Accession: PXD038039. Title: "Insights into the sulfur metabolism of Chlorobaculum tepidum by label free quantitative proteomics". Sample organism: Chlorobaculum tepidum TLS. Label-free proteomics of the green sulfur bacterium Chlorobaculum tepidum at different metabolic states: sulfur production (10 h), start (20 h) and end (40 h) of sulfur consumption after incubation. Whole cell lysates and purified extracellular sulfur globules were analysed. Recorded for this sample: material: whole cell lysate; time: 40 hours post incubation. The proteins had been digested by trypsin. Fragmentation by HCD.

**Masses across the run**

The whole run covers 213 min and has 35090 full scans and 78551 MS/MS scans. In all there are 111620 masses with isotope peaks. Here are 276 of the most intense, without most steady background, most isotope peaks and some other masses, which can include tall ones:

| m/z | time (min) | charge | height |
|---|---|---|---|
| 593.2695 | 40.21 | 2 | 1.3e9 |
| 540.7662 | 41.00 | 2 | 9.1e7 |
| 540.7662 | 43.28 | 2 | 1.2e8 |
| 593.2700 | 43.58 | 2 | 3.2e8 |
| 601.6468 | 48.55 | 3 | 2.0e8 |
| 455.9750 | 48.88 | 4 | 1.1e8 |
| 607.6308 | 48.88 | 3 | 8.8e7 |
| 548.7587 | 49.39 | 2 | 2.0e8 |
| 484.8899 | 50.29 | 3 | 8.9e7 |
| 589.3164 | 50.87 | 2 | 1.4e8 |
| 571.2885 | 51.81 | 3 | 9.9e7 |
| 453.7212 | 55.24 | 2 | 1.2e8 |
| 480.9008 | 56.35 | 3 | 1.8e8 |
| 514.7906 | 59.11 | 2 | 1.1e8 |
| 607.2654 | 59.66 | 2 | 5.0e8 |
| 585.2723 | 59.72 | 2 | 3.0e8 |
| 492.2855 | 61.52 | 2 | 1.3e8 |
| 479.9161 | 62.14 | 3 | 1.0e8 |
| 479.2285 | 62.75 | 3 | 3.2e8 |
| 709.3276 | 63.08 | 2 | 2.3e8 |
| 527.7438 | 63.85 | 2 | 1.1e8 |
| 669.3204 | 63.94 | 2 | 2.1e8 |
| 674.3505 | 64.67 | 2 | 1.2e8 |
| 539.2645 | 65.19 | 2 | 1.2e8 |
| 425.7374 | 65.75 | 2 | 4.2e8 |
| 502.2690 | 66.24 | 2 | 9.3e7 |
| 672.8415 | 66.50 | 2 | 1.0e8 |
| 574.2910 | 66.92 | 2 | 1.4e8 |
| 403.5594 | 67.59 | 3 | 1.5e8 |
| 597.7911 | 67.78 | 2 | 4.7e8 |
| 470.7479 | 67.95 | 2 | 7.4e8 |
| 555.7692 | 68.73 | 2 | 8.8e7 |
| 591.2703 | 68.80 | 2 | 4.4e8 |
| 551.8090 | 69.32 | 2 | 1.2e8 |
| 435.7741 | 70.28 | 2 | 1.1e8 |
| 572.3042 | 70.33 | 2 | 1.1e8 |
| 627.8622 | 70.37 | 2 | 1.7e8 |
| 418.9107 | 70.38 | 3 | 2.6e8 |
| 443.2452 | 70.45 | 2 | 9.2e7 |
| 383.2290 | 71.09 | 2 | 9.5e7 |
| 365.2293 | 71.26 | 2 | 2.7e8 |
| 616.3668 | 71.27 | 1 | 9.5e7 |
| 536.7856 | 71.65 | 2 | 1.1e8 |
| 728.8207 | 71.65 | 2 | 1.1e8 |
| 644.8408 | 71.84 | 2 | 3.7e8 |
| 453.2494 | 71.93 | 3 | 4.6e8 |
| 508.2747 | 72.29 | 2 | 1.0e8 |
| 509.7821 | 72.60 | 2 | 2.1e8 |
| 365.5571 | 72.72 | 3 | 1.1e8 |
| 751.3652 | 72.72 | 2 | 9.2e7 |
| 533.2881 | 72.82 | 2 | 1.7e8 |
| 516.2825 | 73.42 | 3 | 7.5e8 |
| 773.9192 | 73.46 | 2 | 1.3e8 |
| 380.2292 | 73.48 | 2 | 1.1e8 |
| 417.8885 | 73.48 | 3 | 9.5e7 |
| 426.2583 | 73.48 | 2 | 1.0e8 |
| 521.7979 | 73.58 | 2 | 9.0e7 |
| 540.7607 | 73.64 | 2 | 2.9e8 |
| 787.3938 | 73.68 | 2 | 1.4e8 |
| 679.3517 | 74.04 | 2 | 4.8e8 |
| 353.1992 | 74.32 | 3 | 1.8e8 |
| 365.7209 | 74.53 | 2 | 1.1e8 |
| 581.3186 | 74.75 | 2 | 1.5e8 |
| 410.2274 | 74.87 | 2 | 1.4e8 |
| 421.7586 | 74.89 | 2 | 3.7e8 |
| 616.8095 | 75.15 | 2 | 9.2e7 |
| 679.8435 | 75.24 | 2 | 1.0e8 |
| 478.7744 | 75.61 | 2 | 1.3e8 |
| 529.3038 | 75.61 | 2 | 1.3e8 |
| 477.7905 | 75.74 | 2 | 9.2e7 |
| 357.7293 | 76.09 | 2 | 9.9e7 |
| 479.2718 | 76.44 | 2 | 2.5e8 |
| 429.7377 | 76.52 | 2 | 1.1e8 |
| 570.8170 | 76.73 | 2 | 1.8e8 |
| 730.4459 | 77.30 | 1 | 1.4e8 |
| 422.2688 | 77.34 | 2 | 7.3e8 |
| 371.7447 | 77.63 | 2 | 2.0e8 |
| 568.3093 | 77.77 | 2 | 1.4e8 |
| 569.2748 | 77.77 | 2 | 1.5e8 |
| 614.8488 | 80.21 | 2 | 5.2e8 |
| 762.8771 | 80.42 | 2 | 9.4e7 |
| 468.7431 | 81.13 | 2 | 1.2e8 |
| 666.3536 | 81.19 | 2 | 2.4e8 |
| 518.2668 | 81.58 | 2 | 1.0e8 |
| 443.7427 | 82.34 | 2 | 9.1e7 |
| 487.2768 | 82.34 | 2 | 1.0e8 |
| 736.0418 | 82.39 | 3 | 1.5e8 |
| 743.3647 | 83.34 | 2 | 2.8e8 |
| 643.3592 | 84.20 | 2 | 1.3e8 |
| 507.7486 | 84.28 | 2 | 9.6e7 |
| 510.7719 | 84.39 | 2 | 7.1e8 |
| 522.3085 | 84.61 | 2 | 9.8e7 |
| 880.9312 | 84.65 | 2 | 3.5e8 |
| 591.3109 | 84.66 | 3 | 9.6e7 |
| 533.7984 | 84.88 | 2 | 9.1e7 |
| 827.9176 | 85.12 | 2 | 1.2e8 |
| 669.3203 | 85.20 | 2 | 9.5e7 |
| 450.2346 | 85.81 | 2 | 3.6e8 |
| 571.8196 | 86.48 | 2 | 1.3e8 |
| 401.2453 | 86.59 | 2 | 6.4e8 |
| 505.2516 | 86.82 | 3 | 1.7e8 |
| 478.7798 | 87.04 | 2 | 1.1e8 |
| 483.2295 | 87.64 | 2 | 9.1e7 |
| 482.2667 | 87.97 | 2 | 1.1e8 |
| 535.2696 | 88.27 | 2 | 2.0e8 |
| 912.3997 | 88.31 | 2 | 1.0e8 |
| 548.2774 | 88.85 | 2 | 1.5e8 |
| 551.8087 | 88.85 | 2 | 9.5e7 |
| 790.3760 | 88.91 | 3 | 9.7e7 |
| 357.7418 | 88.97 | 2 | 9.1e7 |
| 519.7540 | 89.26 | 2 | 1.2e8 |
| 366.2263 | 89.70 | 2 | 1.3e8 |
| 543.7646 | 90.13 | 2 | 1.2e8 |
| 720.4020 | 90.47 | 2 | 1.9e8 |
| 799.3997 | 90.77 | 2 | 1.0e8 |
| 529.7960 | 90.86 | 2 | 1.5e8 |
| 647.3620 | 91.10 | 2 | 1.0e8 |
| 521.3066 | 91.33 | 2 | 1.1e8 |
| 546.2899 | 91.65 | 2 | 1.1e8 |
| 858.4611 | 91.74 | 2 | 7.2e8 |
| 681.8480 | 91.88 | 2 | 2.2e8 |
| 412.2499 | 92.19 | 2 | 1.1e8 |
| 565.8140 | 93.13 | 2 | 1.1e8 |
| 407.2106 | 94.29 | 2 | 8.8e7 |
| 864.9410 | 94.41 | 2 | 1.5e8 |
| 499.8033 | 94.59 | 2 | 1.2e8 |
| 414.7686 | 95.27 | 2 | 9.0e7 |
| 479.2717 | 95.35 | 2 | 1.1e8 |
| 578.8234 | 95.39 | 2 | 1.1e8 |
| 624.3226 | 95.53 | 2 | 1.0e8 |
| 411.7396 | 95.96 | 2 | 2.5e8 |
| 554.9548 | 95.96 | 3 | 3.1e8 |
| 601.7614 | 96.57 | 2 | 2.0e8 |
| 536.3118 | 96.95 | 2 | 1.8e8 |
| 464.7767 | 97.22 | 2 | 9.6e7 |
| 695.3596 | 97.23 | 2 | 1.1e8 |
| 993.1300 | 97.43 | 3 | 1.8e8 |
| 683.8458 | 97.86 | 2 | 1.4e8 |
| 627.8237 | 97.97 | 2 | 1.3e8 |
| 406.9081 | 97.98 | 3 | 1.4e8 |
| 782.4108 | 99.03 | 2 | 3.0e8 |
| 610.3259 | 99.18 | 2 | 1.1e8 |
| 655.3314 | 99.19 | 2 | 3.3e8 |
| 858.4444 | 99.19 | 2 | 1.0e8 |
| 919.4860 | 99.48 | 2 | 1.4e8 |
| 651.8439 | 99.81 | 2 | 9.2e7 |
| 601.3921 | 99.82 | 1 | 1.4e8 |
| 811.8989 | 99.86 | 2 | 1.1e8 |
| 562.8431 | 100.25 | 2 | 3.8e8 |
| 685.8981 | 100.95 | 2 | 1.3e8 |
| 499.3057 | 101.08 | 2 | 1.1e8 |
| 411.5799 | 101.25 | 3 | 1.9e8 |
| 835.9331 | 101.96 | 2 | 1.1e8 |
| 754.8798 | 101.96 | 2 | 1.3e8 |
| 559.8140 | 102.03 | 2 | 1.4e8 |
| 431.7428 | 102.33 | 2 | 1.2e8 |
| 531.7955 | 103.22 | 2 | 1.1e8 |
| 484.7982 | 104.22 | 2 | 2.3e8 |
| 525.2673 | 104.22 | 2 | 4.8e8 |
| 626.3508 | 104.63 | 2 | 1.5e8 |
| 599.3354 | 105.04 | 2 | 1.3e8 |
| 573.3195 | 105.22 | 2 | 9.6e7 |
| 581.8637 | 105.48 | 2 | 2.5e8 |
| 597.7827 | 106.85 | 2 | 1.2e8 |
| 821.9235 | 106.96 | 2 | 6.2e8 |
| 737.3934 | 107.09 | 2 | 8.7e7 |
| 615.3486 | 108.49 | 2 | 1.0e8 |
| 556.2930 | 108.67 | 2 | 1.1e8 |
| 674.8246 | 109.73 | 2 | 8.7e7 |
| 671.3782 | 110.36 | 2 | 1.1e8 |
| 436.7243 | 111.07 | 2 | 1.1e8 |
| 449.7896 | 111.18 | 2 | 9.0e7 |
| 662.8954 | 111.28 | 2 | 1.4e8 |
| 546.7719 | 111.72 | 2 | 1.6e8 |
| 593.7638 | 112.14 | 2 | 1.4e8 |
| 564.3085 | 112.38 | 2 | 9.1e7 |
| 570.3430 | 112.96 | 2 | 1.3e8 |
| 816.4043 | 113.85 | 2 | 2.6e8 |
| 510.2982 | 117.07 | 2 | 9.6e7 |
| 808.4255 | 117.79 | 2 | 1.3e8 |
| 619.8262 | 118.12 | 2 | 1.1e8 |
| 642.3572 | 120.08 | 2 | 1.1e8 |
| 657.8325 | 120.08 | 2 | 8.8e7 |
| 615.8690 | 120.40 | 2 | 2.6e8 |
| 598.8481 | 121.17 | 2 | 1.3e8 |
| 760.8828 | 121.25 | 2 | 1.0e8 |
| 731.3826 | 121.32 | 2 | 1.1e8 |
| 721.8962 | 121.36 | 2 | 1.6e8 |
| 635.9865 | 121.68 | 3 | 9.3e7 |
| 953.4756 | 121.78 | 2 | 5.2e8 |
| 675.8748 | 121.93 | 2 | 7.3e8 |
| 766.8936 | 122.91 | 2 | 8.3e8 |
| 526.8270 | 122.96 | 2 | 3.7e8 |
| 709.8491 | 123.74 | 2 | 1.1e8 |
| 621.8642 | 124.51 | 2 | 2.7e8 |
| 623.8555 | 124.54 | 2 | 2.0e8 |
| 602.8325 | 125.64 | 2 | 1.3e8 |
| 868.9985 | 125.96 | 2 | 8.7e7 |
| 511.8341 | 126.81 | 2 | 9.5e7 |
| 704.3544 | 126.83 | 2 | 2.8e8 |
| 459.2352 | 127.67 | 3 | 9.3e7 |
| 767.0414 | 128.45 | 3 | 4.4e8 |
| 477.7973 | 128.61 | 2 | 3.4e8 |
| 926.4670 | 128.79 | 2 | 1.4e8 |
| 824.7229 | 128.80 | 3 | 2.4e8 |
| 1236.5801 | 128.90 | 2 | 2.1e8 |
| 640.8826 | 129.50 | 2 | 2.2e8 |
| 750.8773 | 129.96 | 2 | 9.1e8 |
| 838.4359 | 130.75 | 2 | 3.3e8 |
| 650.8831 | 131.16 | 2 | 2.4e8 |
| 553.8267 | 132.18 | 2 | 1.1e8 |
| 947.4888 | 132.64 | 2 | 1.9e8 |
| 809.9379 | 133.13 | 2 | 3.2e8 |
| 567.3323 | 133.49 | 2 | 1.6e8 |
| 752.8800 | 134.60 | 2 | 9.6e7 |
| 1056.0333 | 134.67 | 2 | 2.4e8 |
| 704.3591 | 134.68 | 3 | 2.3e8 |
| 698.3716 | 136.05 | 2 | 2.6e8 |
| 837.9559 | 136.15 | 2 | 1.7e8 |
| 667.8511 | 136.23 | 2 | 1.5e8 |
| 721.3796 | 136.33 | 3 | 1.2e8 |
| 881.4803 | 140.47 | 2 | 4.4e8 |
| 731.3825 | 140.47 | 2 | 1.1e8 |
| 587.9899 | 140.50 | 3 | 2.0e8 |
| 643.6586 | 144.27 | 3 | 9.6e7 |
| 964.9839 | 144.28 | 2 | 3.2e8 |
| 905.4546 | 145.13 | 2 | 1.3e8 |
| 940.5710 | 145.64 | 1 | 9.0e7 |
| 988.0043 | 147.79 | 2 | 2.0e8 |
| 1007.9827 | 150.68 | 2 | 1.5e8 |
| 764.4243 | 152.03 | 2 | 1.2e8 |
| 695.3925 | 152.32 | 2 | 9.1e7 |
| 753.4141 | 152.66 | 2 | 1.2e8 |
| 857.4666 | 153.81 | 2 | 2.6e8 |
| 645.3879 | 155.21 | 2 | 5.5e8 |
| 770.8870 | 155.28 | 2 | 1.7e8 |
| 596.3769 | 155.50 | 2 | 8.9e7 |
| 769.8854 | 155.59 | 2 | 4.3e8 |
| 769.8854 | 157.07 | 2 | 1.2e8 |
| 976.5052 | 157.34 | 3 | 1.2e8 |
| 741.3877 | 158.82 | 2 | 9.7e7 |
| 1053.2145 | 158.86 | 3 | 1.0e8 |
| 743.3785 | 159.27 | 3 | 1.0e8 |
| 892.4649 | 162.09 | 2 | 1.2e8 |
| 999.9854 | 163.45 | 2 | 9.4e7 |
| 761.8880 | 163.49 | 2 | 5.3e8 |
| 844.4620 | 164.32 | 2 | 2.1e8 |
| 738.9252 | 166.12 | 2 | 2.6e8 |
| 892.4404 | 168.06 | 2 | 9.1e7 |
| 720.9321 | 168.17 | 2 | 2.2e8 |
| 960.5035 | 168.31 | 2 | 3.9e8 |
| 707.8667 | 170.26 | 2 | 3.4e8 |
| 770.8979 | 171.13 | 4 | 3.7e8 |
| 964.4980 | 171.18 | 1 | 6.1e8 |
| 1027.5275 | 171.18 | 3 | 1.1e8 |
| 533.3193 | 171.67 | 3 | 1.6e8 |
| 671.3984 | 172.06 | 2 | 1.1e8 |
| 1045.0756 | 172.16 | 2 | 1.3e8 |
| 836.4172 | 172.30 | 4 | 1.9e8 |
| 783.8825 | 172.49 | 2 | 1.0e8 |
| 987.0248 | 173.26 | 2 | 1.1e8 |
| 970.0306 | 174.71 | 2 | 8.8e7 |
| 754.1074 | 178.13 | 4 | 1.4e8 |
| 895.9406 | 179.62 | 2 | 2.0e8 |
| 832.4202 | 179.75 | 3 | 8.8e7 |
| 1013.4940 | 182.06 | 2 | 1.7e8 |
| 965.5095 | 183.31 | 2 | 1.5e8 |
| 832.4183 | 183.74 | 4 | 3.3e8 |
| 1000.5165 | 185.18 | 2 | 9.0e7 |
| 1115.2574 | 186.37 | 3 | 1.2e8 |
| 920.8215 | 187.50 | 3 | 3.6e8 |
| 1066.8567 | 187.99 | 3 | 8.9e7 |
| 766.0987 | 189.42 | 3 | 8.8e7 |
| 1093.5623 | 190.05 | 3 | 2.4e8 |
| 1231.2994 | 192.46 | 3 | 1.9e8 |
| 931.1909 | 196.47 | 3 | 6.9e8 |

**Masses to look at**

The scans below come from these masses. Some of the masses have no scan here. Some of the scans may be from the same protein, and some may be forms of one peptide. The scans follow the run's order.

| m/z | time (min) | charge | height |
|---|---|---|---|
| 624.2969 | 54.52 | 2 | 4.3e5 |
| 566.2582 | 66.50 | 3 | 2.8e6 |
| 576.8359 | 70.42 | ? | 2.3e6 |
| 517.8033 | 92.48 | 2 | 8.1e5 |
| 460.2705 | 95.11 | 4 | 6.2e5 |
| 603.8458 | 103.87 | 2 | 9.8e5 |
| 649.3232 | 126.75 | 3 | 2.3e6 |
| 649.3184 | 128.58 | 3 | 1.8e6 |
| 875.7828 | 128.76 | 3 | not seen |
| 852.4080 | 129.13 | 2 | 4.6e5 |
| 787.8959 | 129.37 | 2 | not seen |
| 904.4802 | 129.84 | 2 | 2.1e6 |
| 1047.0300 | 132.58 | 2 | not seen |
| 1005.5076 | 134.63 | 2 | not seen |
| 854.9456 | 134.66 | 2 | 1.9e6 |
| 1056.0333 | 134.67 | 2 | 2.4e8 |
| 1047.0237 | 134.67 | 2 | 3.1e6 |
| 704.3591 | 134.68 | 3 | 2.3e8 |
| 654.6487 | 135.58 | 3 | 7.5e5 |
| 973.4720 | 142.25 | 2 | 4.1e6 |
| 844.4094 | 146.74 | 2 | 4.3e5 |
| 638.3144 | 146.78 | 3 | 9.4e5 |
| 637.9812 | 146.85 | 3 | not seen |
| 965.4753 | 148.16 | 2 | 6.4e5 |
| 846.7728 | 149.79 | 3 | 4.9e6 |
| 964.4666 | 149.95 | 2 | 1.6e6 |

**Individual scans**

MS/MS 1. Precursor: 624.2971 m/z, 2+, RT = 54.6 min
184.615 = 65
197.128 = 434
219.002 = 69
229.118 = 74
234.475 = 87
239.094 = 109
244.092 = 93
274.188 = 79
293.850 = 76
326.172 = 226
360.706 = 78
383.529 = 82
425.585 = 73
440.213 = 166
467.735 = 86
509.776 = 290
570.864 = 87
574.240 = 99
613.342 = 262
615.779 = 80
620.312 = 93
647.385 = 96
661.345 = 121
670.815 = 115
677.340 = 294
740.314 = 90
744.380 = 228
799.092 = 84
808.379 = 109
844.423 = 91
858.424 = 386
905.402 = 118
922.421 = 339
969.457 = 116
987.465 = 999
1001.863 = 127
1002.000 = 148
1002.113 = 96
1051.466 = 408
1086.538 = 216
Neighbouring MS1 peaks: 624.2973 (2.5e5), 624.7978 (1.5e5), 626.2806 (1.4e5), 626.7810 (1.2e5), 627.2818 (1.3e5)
Suggested sequence: PVENMGAQM(ox)VR 90%; or PVENM(ox)GAQMVR 10%
Too few site-determining ions to place the modification firmly.
Ions assigned for the first candidate:
197.128  b2
274.188  y2
326.172  b3
440.213  b4
613.342  y6-CH4SO
615.779  prec-NH3++
620.312  y5
677.340  y6
744.380  y7-CH4SO
808.379  y7
858.424  y8-CH4SO
905.402  y8-NH3
922.421  y8
987.465  y9-CH4SO
1051.466  y9
1086.538  y10-CH4SO

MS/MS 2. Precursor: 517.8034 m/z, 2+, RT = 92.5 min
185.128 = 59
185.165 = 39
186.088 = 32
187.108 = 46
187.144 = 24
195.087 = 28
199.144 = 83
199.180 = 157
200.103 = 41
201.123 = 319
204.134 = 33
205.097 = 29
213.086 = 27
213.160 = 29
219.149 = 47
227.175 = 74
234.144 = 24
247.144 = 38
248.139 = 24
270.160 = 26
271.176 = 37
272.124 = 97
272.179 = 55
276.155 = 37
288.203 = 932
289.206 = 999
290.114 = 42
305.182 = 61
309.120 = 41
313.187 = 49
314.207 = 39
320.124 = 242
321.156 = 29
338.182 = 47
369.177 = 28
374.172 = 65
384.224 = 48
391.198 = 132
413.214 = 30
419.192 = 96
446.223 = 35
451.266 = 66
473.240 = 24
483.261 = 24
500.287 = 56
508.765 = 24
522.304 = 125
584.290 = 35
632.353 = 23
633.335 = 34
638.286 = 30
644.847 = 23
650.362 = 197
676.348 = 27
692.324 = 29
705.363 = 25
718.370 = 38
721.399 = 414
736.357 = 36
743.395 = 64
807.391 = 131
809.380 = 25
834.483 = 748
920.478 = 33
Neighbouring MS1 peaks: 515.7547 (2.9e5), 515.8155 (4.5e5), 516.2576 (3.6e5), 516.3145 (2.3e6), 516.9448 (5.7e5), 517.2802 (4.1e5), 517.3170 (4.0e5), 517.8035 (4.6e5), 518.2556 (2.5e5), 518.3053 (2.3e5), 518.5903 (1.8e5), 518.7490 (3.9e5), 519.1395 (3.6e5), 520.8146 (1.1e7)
Suggested sequence: TVLAQAIYR 99%
Ions assigned:
201.123  b2
313.187  internal-LAQ
314.207  b3
321.156  y2-NH3
338.182  y2
384.224  internal-LAQA
451.266  y3
522.304  y4
633.335  y5-NH3
650.362  y5
721.399  y6
834.483  y7

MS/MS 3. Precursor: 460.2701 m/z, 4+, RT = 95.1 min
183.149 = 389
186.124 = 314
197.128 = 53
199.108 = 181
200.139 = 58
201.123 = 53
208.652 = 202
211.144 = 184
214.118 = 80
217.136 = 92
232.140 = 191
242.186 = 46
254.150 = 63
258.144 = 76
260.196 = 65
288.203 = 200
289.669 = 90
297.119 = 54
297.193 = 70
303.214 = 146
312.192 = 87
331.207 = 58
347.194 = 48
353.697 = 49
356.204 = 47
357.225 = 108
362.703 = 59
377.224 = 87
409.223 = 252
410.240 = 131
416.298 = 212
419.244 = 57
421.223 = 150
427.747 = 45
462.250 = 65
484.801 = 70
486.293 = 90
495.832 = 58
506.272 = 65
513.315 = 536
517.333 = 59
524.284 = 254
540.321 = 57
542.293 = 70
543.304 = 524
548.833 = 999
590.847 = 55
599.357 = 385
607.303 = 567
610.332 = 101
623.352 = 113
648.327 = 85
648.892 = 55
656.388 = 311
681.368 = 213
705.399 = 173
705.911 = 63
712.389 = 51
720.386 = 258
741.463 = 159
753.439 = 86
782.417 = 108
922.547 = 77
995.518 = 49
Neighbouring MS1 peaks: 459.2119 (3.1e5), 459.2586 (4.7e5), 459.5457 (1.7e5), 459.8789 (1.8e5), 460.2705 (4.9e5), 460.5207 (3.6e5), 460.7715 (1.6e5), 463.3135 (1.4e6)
Suggested sequence: EGLKNVTAGARPIDLKR 99%
Ions assigned:
200.139  y3-NH3++
208.652  y3++
303.214  y2
356.204  internal-AGAR
362.703  b7-H2O++
410.240  b4-H2O
416.298  y3
462.250  b10-H2O++
484.801  y8++
513.315  y9++
524.284  b5-H2O
540.321  y10-NH3++
542.293  b5
548.833  y10++
590.847  y11-NH3++
599.357  y11++
623.352  b6-H2O
648.892  y12++
705.911  y13++
741.463  y6

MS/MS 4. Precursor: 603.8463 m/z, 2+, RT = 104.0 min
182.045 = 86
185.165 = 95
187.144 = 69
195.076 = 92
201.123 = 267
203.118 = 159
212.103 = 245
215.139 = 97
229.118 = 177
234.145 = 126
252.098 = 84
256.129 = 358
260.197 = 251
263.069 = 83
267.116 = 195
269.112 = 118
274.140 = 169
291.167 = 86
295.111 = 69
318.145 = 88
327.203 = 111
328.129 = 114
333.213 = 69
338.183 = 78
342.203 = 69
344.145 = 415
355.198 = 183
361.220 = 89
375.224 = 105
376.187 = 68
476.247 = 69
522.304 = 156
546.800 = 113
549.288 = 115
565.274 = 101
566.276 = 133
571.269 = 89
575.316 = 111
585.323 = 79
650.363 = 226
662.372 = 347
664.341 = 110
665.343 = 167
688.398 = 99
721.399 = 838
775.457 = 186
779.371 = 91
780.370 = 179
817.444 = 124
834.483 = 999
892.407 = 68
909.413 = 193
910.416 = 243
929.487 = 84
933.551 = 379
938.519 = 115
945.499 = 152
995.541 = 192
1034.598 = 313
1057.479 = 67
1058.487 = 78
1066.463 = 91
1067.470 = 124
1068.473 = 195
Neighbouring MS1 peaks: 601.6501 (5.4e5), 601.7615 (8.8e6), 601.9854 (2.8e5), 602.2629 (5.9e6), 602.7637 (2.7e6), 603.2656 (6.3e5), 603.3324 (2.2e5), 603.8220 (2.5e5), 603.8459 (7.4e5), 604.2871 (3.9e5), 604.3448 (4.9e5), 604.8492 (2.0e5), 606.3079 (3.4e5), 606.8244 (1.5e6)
Compared with scan 2, this peptide measures about 172.09 Da heavier. The peaks in common include that scan's y2, y4, y5, y6 and y7.
Suggested sequence: TATVLAQAIYR 99%
Ions assigned:
256.129  b3-H2O
274.140  b3
338.183  y2
355.198  b4-H2O
476.247  internal-QAIY
522.304  y4
650.363  y5
721.399  y6
834.483  y7
933.551  y8
1034.598  y9

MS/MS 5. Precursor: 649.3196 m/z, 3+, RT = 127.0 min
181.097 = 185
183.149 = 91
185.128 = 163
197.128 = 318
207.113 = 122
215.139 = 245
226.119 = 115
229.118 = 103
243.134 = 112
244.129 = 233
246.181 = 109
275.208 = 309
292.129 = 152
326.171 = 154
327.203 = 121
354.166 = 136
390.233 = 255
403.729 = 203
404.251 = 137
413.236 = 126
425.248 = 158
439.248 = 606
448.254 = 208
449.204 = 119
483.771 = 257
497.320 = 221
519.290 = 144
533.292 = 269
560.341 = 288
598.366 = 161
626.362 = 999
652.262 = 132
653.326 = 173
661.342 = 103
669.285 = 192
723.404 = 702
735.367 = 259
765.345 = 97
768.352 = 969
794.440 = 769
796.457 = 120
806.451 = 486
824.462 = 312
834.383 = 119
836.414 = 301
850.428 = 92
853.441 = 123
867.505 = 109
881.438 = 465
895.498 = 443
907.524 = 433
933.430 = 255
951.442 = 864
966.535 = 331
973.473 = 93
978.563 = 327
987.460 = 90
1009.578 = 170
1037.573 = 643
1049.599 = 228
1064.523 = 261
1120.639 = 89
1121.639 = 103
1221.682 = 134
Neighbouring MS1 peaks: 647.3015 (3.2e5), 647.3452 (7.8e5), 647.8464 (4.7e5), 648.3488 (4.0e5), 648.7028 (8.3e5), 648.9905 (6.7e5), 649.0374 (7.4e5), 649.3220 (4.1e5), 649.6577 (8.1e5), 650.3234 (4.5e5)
Suggested sequence: EIELVDPVENM(ox)GAQMVR 60%
Ions assigned:
215.139  a2
243.134  b2
354.166  b3-H2O
533.292  y4
661.342  y6
973.473  prec++

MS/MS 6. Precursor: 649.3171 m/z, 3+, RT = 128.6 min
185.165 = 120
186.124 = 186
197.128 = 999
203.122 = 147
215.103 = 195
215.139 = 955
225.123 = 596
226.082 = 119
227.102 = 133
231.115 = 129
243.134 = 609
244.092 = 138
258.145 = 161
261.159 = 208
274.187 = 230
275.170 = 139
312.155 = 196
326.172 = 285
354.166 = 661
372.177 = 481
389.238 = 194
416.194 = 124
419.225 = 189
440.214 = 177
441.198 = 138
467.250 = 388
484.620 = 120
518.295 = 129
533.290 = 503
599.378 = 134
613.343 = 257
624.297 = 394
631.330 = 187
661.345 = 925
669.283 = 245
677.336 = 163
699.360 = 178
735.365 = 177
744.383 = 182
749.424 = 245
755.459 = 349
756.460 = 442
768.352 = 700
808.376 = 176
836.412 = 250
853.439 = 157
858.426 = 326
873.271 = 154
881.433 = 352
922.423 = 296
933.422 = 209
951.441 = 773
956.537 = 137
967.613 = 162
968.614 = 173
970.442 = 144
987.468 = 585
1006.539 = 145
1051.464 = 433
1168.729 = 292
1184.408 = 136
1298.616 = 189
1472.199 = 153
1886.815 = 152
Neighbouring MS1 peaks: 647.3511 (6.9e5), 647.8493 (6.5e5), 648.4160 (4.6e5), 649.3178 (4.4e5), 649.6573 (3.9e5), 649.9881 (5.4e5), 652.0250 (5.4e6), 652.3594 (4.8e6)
Against scan 1, this peptide measures about 698.35 Da heavier. The peaks in common include that scan's y2, y7, y8 and y9.
Suggested sequence: EIELVDPVENM(ox)GAQMVR 99%
Ions assigned:
215.139  a2
225.123  b2-H2O
243.134  b2
274.187  y2
312.155  internal-VDP
326.172  internal-PVE
354.166  b3-H2O
372.177  b3
440.214  internal-PVEN
441.198  internal-DPVE
467.250  b4-H2O
533.290  y4
624.297  y11++
661.345  y6
699.360  b6
744.383  y7-CH4SO
808.376  y7
858.426  y8-CH4SO
922.423  y8
987.468  y9-CH4SO
1051.464  y9
1298.616  y12-CH4SO

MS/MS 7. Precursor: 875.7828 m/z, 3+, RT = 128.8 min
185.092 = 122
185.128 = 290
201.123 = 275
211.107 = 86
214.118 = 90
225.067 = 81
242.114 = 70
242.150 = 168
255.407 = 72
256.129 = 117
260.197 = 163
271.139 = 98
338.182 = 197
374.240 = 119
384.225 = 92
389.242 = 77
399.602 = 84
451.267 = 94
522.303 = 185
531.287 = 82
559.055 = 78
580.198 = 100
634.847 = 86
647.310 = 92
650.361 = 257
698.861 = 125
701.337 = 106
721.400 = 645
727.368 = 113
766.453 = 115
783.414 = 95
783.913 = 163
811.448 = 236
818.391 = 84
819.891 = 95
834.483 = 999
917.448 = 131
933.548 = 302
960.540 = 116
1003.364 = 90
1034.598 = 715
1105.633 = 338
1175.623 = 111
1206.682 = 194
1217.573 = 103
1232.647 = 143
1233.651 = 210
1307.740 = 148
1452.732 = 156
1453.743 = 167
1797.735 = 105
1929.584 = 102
Compared with scan 4, this peptide measures about 1418.65 Da heavier. Shared peaks include that scan's y2, y4, y5, y6, y7, y8 and y9.
Suggested sequence: EVASKTSDVAGDGTTTATVLAQAIYR 99%
Ions assigned:
185.128  internal-LA
201.123  a2
211.107  b2-H2O
271.139  internal-AQA
338.182  y2
384.225  internal-LAQA
451.267  y3
522.303  y4
650.361  y5
701.337  b15-H2O++
721.400  y6
818.391  b8
834.483  y7
917.448  b9
933.548  y8
1034.598  y9
1105.633  y10
1206.682  y11
1217.573  b13
1307.740  y12

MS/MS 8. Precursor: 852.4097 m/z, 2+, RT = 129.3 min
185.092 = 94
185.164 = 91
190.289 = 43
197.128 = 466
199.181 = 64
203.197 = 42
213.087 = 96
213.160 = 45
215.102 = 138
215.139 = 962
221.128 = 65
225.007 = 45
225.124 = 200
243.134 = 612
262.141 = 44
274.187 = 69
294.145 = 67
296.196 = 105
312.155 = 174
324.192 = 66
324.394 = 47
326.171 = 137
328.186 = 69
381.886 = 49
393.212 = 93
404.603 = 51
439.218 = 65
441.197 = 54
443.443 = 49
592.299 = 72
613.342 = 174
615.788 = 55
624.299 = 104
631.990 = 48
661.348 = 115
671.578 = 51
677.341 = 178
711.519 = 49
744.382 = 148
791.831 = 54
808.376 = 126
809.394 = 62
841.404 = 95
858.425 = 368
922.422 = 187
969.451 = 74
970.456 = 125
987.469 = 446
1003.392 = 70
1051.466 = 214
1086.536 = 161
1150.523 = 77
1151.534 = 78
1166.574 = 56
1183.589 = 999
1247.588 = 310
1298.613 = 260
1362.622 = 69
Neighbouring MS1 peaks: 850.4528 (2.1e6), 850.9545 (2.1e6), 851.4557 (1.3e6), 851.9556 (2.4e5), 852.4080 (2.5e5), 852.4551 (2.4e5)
Relative to scan 6, this peptide measures about 242.12 Da lighter. Recurring here: scan 6's b2, y2, y7, y8, y9 and y11++.
Suggested sequence: ELVDPVENMGAQM(ox)VR 85%; or ELVDPVENM(ox)GAQMVR 10%
Too few site-determining ions to place the modification firmly.
Ions assigned for the first candidate:
215.139  a2
225.124  b2-H2O
243.134  b2
274.187  y2
312.155  internal-VDP
324.192  b3-H2O
326.171  internal-PVE
328.186  internal-LVD
439.218  b4-H2O
441.197  internal-DPVE
592.299  y11-CH4SO++
613.342  y6-CH4SO
615.788  y11-NH3++
624.299  y11++
677.341  y6
744.382  y7-CH4SO
808.376  y7
858.425  y8-CH4SO
922.422  y8
987.469  y9-CH4SO
1051.466  y9
1086.536  y10-CH4SO
1183.589  y11-CH4SO
1247.588  y11
1298.613  y12-CH4SO
1362.622  y12

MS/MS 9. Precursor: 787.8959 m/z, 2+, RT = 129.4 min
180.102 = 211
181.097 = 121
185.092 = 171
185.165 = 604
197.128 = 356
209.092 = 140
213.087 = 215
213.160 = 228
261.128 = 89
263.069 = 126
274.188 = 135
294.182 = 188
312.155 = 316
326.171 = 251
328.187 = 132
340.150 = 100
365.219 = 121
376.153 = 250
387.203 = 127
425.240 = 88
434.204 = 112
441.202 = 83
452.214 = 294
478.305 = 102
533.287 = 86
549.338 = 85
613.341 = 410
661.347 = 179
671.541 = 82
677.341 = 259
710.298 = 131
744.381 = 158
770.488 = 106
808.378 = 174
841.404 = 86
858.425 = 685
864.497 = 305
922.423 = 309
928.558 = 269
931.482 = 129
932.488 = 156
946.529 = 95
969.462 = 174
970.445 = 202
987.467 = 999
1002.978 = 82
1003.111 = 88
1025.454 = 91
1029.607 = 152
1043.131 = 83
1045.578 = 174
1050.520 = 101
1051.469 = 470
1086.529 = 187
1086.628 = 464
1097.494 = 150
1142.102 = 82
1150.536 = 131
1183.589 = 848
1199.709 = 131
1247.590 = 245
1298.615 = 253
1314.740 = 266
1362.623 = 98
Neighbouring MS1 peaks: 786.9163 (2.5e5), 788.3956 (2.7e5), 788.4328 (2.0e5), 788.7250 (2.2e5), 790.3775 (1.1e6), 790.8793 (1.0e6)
Relative to scan 8, the neutral mass is about 129.03 Da lighter. The peaks in common include scan 8's y2, y7, y8, y9, y11 and y12.
Suggested sequence: LVDPVENM(ox)GAQMVR 85%
Ions assigned:
185.165  a2
213.160  b2
274.188  y2
312.155  internal-VDP
326.171  internal-PVE
328.187  b3
425.240  b4
441.202  internal-DPVE
533.287  y4
661.347  y6
744.381  y7-CH4SO
808.378  y7
858.425  y8-CH4SO
922.423  y8
987.467  y9-CH4SO
1025.454  b10-NH3
1051.469  y9
1150.536  y10
1183.589  y11-CH4SO
1247.590  y11
1298.615  y12-CH4SO
1362.623  y12

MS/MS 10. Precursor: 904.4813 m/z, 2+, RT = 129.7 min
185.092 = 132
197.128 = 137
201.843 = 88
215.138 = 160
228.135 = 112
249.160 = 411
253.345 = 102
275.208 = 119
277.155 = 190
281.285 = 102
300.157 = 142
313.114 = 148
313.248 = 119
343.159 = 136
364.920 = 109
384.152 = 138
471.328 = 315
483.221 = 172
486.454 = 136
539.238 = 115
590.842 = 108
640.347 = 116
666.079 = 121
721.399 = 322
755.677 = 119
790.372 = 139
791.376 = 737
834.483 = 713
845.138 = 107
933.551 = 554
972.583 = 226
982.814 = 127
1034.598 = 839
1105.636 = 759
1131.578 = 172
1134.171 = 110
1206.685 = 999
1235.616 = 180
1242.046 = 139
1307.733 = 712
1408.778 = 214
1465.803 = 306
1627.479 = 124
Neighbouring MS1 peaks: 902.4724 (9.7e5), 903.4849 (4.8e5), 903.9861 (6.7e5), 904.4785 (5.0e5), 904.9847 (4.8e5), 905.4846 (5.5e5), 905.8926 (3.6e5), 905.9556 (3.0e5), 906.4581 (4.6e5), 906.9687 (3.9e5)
Against scan 4, this peptide measures about 601.27 Da heavier. Recurring here: that scan's y6, y7, y8 and y9.
Suggested sequence: VAGDGTTTATVLAQAIYR 99%
Ions assigned:
228.135  b3
249.160  internal-IY-CO
277.155  internal-IY
343.159  b4
483.221  b6-H2O
721.399  y6
834.483  y7
933.551  y8
1034.598  y9
1105.636  y10
1206.685  y11
1307.733  y12
1408.778  y13
1465.803  y14

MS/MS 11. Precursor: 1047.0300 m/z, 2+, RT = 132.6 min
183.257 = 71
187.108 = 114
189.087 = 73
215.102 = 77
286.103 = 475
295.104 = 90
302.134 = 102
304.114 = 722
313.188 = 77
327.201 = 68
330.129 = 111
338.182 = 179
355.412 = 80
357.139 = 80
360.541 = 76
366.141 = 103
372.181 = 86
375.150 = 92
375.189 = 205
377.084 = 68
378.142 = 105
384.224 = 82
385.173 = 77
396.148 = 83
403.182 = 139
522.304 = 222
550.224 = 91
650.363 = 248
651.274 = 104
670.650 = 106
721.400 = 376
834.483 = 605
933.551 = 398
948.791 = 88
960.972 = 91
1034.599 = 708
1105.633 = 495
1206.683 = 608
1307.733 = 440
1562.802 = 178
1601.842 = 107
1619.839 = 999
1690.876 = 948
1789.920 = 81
Suggested sequence: TSDVAGD(-h2o)GTTTATVLAQAIYR 45%; or TSDVAGDGT(-h2o)TTATVLAQAIYR 45%
Too few site-determining ions to place the modification firmly.
Ions assigned for the first candidate:
187.108  internal-DV-CO
189.087  b2
215.102  internal-DV
286.103  b3-H2O
302.134  internal-SDV
304.114  b3
313.188  internal-LAQ
338.182  y2
357.139  internal-D(-h2o)GTT
375.189  a4
384.224  internal-LAQA
385.173  b4-H2O
403.182  b4
522.304  y4
650.363  y5
721.400  y6
834.483  y7
933.551  y8
1034.599  y9
1105.633  y10
1206.683  y11
1307.733  y12
1619.839  y16
1690.876  y17

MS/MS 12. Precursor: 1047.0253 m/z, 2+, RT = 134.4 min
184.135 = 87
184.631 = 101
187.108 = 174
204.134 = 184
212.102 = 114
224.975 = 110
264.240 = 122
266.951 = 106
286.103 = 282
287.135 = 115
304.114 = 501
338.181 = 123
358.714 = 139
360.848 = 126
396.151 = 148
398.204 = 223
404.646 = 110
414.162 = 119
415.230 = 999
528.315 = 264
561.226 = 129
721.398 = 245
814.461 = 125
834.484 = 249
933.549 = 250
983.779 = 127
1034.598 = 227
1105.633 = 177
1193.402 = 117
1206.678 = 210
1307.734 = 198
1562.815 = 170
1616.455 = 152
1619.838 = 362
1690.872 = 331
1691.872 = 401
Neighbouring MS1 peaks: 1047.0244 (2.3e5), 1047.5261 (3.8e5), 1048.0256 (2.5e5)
Suggested sequence: TSDVAGD(-h2o)GTTTATVLAQAIYR 45%; or TSDVAGDGT(-h2o)TTATVLAQAIYR 45%
Too few site-determining ions to place the modification firmly.
Ions assigned for the first candidate:
286.103  b3-H2O
304.114  b3
338.181  y2
721.398  y6
834.484  y7
933.549  y8
1034.598  y9
1105.633  y10
1206.678  y11
1307.734  y12
1562.815  y15
1619.838  y16
1690.872  y17
1691.872  y17 iso1

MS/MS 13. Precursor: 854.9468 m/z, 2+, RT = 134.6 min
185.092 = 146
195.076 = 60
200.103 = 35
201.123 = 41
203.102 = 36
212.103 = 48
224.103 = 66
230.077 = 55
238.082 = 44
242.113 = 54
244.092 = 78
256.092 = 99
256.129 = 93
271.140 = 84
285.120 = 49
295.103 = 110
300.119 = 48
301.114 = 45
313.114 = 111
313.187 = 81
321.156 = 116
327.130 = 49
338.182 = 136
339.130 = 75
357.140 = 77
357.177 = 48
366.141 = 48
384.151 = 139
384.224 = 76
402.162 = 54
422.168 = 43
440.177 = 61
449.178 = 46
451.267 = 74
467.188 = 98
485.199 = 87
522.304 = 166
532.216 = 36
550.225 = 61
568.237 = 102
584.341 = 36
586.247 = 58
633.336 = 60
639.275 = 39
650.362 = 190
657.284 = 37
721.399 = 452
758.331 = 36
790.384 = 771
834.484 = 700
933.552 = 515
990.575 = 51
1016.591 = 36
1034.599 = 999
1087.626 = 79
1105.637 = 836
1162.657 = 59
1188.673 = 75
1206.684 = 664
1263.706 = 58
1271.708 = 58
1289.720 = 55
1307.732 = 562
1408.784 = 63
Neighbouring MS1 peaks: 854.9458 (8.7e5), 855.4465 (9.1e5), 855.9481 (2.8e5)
Relative to scan 10, the neutral mass is about 99.07 Da lighter. Shared peaks include scan 10's y6, y7, y8, y9, y10, y11, y12 and y13. Shifted by that mass: that scan's b4 to 244.092 (b3 here).
Suggested sequence: AGDGTTTATVLAQAIYR 99%
Ions assigned:
185.092  internal-TT-H2O
200.103  internal-AQ
201.123  internal-TV
203.102  internal-TT
230.077  internal-GDG
244.092  b3
271.140  internal-AQA
301.114  b4
313.187  internal-LAQ
321.156  y2-NH3
338.182  y2
384.151  b5-H2O
384.224  internal-LAQA
402.162  b5
451.267  y3
485.199  b6-H2O
522.304  y4
586.247  b7-H2O
633.336  y5-NH3
650.362  y5
657.284  b8-H2O
721.399  y6
758.331  b9-H2O
834.484  y7
933.552  y8
1016.591  y9-H2O
1034.599  y9
1087.626  y10-H2O
1105.637  y10
1188.673  y11-H2O
1206.684  y11
1289.720  y12-H2O
1307.732  y12
1408.784  y13

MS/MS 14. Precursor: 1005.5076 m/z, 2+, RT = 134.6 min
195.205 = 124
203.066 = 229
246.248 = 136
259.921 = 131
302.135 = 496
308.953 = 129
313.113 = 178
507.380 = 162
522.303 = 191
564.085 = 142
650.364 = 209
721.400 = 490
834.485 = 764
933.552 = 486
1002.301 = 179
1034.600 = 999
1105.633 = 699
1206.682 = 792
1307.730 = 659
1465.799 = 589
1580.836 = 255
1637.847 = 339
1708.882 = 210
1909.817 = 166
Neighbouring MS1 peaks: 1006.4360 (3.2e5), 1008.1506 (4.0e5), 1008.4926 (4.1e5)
Relative to scan 10, the neutral mass is about 202.05 Da heavier. Shared peaks include that scan's y6, y7, y8, y9, y10, y11, y12 and y14.
Suggested sequence: SDVAGDGTTTATVLAQAIYR 99%
Ions assigned:
203.066  b2
302.135  b3
522.303  y4
650.364  y5
721.400  y6
834.485  y7
933.552  y8
1034.600  y9
1105.633  y10
1206.682  y11
1307.730  y12
1465.799  y14
1580.836  y15
1637.847  y16
1708.882  y17

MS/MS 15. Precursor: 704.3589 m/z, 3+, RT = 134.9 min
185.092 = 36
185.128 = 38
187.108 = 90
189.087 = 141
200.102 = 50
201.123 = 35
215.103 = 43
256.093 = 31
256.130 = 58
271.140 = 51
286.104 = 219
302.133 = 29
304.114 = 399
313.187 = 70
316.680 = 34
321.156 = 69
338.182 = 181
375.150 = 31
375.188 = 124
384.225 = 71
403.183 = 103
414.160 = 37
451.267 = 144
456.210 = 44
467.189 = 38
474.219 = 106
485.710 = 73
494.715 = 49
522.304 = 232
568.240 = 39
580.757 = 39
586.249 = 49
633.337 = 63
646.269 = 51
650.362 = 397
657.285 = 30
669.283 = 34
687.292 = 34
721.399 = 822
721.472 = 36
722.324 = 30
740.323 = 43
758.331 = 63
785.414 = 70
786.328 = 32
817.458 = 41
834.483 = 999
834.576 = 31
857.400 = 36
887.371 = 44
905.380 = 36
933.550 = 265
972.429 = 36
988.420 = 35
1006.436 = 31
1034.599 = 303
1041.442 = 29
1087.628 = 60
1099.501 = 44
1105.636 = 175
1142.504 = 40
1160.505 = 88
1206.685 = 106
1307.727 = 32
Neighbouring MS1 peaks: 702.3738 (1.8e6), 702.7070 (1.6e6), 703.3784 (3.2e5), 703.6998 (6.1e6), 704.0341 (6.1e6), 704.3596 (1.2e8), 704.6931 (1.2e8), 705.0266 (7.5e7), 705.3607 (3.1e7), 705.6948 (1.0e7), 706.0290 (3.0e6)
Relative to scan 14, the neutral mass is about 101.05 Da heavier. Shared peaks include that scan's y5, y6, y7, y8, y9, y10, y11 and y12. Shifted by that mass: that scan's b2 to 304.114 (b3 here), b3 to 403.183 (b4 here).
Suggested sequence: TSDVAGDGTTTATVLAQAIYR 99%
Ions assigned:
185.128  internal-LA
187.108  internal-DV-CO
189.087  b2
200.102  internal-AQ
201.123  internal-TV
215.103  internal-DV
271.140  internal-AQA
286.104  b3-H2O
302.133  internal-SDV
304.114  b3
313.187  internal-LAQ
321.156  y2-NH3
338.182  y2
375.150  internal-DGTT
375.188  a4
384.225  internal-LAQA
403.183  b4
451.267  y3
456.210  b5-H2O
474.219  b5
522.304  y4
633.337  y5-NH3
646.269  b7
650.362  y5
721.399  y6
786.328  b9-H2O
817.458  y7-NH3
834.483  y7
887.371  b10-H2O
905.380  b10
933.550  y8
988.420  b11-H2O
1006.436  b11
1034.599  y9
1087.628  y10-H2O
1105.636  y10
1160.505  b13-H2O
1206.685  y11
1307.727  y12

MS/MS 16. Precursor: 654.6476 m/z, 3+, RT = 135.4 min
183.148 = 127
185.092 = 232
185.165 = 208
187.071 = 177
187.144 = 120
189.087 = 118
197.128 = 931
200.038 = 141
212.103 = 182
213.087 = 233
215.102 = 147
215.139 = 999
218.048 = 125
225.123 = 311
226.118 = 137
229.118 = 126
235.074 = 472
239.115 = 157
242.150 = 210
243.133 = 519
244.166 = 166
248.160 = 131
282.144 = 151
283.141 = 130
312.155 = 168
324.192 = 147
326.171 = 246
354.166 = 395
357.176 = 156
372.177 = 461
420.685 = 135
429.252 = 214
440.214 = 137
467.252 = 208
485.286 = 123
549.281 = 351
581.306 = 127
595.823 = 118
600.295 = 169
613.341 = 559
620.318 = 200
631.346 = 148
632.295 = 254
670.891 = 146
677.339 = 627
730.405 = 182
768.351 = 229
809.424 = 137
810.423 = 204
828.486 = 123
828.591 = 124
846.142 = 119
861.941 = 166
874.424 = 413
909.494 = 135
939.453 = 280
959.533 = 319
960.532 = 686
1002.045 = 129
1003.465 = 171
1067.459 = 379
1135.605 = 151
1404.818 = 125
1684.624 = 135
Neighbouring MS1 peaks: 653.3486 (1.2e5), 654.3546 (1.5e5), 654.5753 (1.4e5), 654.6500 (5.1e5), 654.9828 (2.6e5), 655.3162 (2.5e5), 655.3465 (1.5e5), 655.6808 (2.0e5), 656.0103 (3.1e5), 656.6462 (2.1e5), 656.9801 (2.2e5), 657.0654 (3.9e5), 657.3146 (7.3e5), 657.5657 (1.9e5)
Relative to scan 6, this peptide measures about 15.99 Da heavier. Shared peaks include that scan's b2 and b3. Shifted by that mass, divided by the ion's charge: that scan's y4 to 549.281, y6 to 677.339, y9 to 1067.459, y11++ to 632.295.
Suggested sequence: EIELVDPVENM(ox)GAQM(ox)VR 90%
Ions assigned:
215.139  a2
225.123  b2-H2O
243.133  b2
312.155  internal-VDP
326.171  internal-PVE
354.166  b3-H2O
372.177  b3
440.214  internal-PVEN
467.252  b4-H2O
485.286  y4-CH4SO
549.281  y4
600.295  y11-CH4SO++
613.341  y6-CH4SO
620.318  y5
632.295  y11++
677.339  y6
874.424  y8-CH4SO
1003.465  y9-CH4SO
1067.459  y9

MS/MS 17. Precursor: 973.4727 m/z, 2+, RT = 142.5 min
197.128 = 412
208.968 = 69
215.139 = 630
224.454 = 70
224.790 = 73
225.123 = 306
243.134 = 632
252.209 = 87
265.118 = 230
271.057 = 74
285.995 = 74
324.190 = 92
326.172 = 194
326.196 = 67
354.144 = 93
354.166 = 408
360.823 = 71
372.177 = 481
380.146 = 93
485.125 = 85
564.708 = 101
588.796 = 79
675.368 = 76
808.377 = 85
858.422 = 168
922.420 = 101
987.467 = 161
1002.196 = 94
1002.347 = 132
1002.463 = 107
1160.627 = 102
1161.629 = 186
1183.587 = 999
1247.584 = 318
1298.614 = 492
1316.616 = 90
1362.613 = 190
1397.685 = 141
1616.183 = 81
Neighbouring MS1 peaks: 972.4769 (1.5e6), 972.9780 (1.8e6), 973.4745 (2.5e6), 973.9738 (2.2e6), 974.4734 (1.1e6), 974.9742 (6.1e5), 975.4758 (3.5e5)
Suggested sequence: EIELVDPVENMGAQM(ox)VR 45%; or EIELVDPVENM(ox)GAQMVR 45%
Too few site-determining ions to place the modification firmly.
Ions assigned for the first candidate:
197.128  internal-PV
215.139  a2
225.123  b2-H2O
243.134  b2
326.172  internal-PVE
354.166  b3-H2O
372.177  b3
808.377  y7
858.422  y8-CH4SO
922.420  y8
987.467  y9-CH4SO
1183.587  y11-CH4SO
1247.584  y11
1298.614  y12-CH4SO
1362.613  y12
1397.685  y13-CH4SO

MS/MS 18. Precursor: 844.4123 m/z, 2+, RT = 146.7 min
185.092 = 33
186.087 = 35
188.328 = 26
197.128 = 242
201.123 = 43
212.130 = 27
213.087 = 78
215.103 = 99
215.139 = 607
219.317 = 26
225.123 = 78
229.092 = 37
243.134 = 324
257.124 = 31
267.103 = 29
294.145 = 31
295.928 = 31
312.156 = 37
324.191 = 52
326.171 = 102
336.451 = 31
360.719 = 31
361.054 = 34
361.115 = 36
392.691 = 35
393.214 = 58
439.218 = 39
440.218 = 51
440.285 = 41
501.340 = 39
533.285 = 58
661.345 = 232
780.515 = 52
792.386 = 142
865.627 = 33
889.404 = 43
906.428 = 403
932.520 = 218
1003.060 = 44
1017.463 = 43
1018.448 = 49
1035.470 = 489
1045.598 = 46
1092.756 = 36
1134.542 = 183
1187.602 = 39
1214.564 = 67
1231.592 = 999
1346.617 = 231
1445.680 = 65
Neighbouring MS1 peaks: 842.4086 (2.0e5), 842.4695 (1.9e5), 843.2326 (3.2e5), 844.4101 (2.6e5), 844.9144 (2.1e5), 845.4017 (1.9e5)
Compared with scan 8, the neutral mass is about 15.99 Da lighter. Shared peaks include scan 8's b2. Moved by the same mass: that scan's y6 to 661.345, y7 to 792.386, y8 to 906.428, y9 to 1035.470, y11 to 1231.592.
Suggested sequence: ELVDPVENMGAQMVR 99%
Ions assigned:
185.092  internal-DP-CO
197.128  internal-PV
213.087  internal-DP
215.103  internal-VD
215.139  a2
225.123  b2-H2O
243.134  b2
257.124  internal-GAQ
312.156  internal-VDP
324.191  b3-H2O
326.171  internal-PVE
439.218  b4-H2O
533.285  y4
661.345  y6
792.386  y7
889.404  y8-NH3
906.428  y8
1017.463  y9-H2O
1018.448  y9-NH3
1035.470  y9
1134.542  y10
1214.564  y11-NH3
1231.592  y11
1346.617  y12
1445.680  y13

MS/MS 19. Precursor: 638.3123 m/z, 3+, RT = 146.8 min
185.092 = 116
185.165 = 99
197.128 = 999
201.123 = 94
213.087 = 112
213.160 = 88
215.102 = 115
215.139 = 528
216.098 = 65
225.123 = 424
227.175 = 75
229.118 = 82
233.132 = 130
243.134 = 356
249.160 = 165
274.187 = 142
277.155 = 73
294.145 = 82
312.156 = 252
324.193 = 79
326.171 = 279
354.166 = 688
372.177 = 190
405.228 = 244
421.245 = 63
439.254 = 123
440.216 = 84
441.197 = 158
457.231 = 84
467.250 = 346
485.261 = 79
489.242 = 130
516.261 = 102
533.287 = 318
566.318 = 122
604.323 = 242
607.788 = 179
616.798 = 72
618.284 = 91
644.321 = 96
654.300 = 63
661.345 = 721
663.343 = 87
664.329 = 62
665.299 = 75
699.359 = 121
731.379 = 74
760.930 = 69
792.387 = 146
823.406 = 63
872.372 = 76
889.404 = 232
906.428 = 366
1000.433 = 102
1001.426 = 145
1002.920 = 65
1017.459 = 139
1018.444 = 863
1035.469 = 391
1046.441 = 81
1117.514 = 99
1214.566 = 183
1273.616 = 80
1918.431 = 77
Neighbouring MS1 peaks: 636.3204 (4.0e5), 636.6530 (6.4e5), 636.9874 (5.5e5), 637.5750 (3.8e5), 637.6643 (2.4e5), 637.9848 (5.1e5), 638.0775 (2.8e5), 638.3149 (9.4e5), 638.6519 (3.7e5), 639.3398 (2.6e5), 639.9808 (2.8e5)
Suggested sequence: not identified

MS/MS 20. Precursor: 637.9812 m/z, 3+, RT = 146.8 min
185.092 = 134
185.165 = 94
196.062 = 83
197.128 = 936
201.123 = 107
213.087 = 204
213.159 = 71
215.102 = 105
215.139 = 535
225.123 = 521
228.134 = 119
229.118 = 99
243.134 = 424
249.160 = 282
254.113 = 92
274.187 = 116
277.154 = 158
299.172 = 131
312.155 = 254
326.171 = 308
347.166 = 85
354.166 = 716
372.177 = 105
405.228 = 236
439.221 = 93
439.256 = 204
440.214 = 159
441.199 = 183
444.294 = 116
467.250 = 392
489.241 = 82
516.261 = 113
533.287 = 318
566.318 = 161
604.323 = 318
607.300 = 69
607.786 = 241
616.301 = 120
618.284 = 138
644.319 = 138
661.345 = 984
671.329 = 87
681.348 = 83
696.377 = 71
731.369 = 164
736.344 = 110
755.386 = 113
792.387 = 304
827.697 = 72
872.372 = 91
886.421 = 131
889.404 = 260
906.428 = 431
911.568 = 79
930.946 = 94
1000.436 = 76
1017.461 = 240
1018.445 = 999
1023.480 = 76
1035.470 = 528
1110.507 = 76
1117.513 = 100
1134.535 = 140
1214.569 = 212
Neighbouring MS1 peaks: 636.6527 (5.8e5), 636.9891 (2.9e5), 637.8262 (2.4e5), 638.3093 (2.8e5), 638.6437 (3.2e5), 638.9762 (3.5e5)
Suggested sequence: no peptide assigned

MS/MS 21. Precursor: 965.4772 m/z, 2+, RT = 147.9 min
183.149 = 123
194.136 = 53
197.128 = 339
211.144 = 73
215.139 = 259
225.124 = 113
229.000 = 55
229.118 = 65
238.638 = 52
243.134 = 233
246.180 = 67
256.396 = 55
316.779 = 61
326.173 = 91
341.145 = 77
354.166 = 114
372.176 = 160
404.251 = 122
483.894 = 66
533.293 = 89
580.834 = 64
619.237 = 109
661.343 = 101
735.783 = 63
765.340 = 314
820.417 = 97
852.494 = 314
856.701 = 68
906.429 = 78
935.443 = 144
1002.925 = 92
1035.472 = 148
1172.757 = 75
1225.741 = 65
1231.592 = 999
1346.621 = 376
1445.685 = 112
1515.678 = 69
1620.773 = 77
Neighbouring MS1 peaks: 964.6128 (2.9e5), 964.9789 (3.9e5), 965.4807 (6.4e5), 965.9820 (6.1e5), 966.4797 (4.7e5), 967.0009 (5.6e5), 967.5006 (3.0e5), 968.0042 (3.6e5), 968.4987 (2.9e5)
Compared with scan 6, the neutral mass is about 15.99 Da lighter. Recurring here: scan 6's b2, b3 and y6. Moved by the same mass: that scan's y8 to 906.429, y9 to 1035.472.
Suggested sequence: EIELVDPVENMGAQMVR 99%
Ions assigned:
197.128  internal-PV
215.139  a2
225.124  b2-H2O
229.118  internal-VE
243.134  b2
326.173  internal-PVE
354.166  b3-H2O
372.176  b3
661.343  y6
906.429  y8
1035.472  y9
1231.592  y11
1346.621  y12
1445.685  y13

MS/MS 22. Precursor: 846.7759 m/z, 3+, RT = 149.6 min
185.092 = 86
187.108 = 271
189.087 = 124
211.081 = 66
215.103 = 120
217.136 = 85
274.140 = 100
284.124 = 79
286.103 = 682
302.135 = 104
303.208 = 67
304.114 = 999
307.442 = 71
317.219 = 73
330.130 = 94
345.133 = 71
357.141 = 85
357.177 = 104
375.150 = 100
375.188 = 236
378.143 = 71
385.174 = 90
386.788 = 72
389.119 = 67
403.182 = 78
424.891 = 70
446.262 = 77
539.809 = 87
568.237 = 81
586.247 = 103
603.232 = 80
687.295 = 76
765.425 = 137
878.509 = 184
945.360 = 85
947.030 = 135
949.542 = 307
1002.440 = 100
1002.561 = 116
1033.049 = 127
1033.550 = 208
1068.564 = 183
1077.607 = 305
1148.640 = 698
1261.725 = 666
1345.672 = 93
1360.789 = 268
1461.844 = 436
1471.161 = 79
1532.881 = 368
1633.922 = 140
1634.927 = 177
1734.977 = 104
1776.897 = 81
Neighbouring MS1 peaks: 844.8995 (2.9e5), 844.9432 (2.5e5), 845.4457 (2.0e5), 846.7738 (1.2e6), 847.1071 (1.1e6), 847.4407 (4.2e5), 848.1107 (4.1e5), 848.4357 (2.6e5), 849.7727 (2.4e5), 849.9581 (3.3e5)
Against scan 15, the neutral mass is about 427.25 Da heavier. Shared peaks include that scan's b2, b3 and b4. Moved by the same mass: that scan's y2 to 765.425 (y6 here), y3 to 878.509 (y7 here), y4 to 949.542 (y8 here), y5 to 1077.607 (y9 here), y6 to 1148.640 (y10 here).
Suggested sequence: TSDVAGDGTTTATVLAQAIYREGLK 99%
Ions assigned:
187.108  internal-DV-CO
189.087  b2
215.103  internal-DV
274.140  internal-TTA
284.124  internal-SDV-H2O
286.103  b3-H2O
302.135  internal-SDV
304.114  b3
317.219  y3
375.150  internal-DGTT
375.188  a4
385.174  b4-H2O
403.182  b4
446.262  y4
765.425  y6
878.509  y7
947.030  y18++
949.542  y8
1033.049  y20++
1033.550  y20++ iso1
1068.564  y21++
1077.607  y9
1148.640  y10
1261.725  y11
1360.789  y12
1461.844  y13
1532.881  y14
1633.922  y15
1634.927  y15 iso1
1734.977  y16

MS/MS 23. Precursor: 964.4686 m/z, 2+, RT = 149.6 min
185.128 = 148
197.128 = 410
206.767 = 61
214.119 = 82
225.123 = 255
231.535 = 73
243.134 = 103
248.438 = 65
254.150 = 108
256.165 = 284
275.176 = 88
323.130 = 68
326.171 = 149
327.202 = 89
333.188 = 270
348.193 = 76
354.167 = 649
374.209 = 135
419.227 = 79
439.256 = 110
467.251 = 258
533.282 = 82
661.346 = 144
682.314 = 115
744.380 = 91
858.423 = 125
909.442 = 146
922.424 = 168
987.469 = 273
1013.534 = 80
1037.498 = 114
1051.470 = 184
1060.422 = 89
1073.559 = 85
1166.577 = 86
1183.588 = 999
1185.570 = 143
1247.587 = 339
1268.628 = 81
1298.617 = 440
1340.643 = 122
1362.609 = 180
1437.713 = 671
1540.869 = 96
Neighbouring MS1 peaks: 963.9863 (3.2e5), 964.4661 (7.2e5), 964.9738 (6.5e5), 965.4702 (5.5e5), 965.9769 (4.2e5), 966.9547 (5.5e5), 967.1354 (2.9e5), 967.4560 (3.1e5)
Against scan 6, the neutral mass is about 18.01 Da lighter. Recurring here: that scan's y4, y6, y8 and y9. Shifted by that mass: scan 6's b2 to 225.123, b3 to 354.167.
Suggested sequence: (pyro)-EIELVDPVENM(ox)GAQMVR 75%
Ions assigned:
197.128  a2
225.123  b2
326.171  a3
354.167  b3
439.256  a4
467.251  b4
533.282  y4
661.346  y6
744.380  y7-CH4SO
858.423  y8-CH4SO
922.424  y8
987.469  y9-CH4SO
1051.470  y9
1183.588  y11-CH4SO
1247.587  y11
1298.617  y12-CH4SO
1362.609  y12

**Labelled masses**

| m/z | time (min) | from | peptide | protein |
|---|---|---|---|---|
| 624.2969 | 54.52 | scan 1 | PVENMGAQM(ox)VR (site uncertain) | groEL |
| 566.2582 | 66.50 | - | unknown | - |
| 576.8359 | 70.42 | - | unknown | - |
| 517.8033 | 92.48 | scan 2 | TVLAQAIYR | groEL |
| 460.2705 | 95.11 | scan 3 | EGLKNVTAGARPIDLKR | groEL |
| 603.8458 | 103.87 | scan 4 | TATVLAQAIYR | groEL |
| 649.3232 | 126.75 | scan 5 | EIELVDPVENM(ox)GAQMVR (uncertain) | groEL, if the peptide is right |
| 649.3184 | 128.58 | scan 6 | EIELVDPVENM(ox)GAQMVR | groEL |
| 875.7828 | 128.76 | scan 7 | EVASKTSDVAGDGTTTATVLAQAIYR | groEL |
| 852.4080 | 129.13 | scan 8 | ELVDPVENMGAQM(ox)VR (site uncertain) | groEL |
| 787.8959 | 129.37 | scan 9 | LVDPVENM(ox)GAQMVR | groEL |
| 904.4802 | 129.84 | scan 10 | VAGDGTTTATVLAQAIYR | groEL |
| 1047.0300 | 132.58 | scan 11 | TSDVAGD(-h2o)GTTTATVLAQAIYR (site uncertain) | groEL |
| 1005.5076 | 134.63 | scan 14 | SDVAGDGTTTATVLAQAIYR | groEL |
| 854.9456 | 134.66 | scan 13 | AGDGTTTATVLAQAIYR | groEL |
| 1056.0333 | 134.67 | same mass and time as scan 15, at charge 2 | TSDVAGDGTTTATVLAQAIYR | groEL |
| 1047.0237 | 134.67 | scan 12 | TSDVAGD(-h2o)GTTTATVLAQAIYR (site uncertain) | groEL |
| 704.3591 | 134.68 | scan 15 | TSDVAGDGTTTATVLAQAIYR | groEL |
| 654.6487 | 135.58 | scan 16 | EIELVDPVENM(ox)GAQM(ox)VR | groEL |
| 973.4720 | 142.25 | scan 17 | EIELVDPVENMGAQM(ox)VR (site uncertain) | groEL |
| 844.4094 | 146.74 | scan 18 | ELVDPVENMGAQMVR | groEL |
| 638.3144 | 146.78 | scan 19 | unknown | - |
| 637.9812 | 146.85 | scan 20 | unknown | - |
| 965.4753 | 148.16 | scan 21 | EIELVDPVENMGAQMVR | groEL |
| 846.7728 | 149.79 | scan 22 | TSDVAGDGTTTATVLAQAIYREGLK | groEL |
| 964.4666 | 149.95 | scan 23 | (pyro)-EIELVDPVENM(ox)GAQMVR (uncertain) | groEL, if the peptide is right |

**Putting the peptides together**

- Scans 1, 2, 3, 4, 6, 7, 8, 9, 10, 11, 12, 13, 14, 15, 16, 17, 18, 21 and 22: 13 peptides of Chaperonin GroEL (groEL, Q8KF02). These scans cover residues 59-118 of its 545 residues. Scans 5 and 23 may belong here too.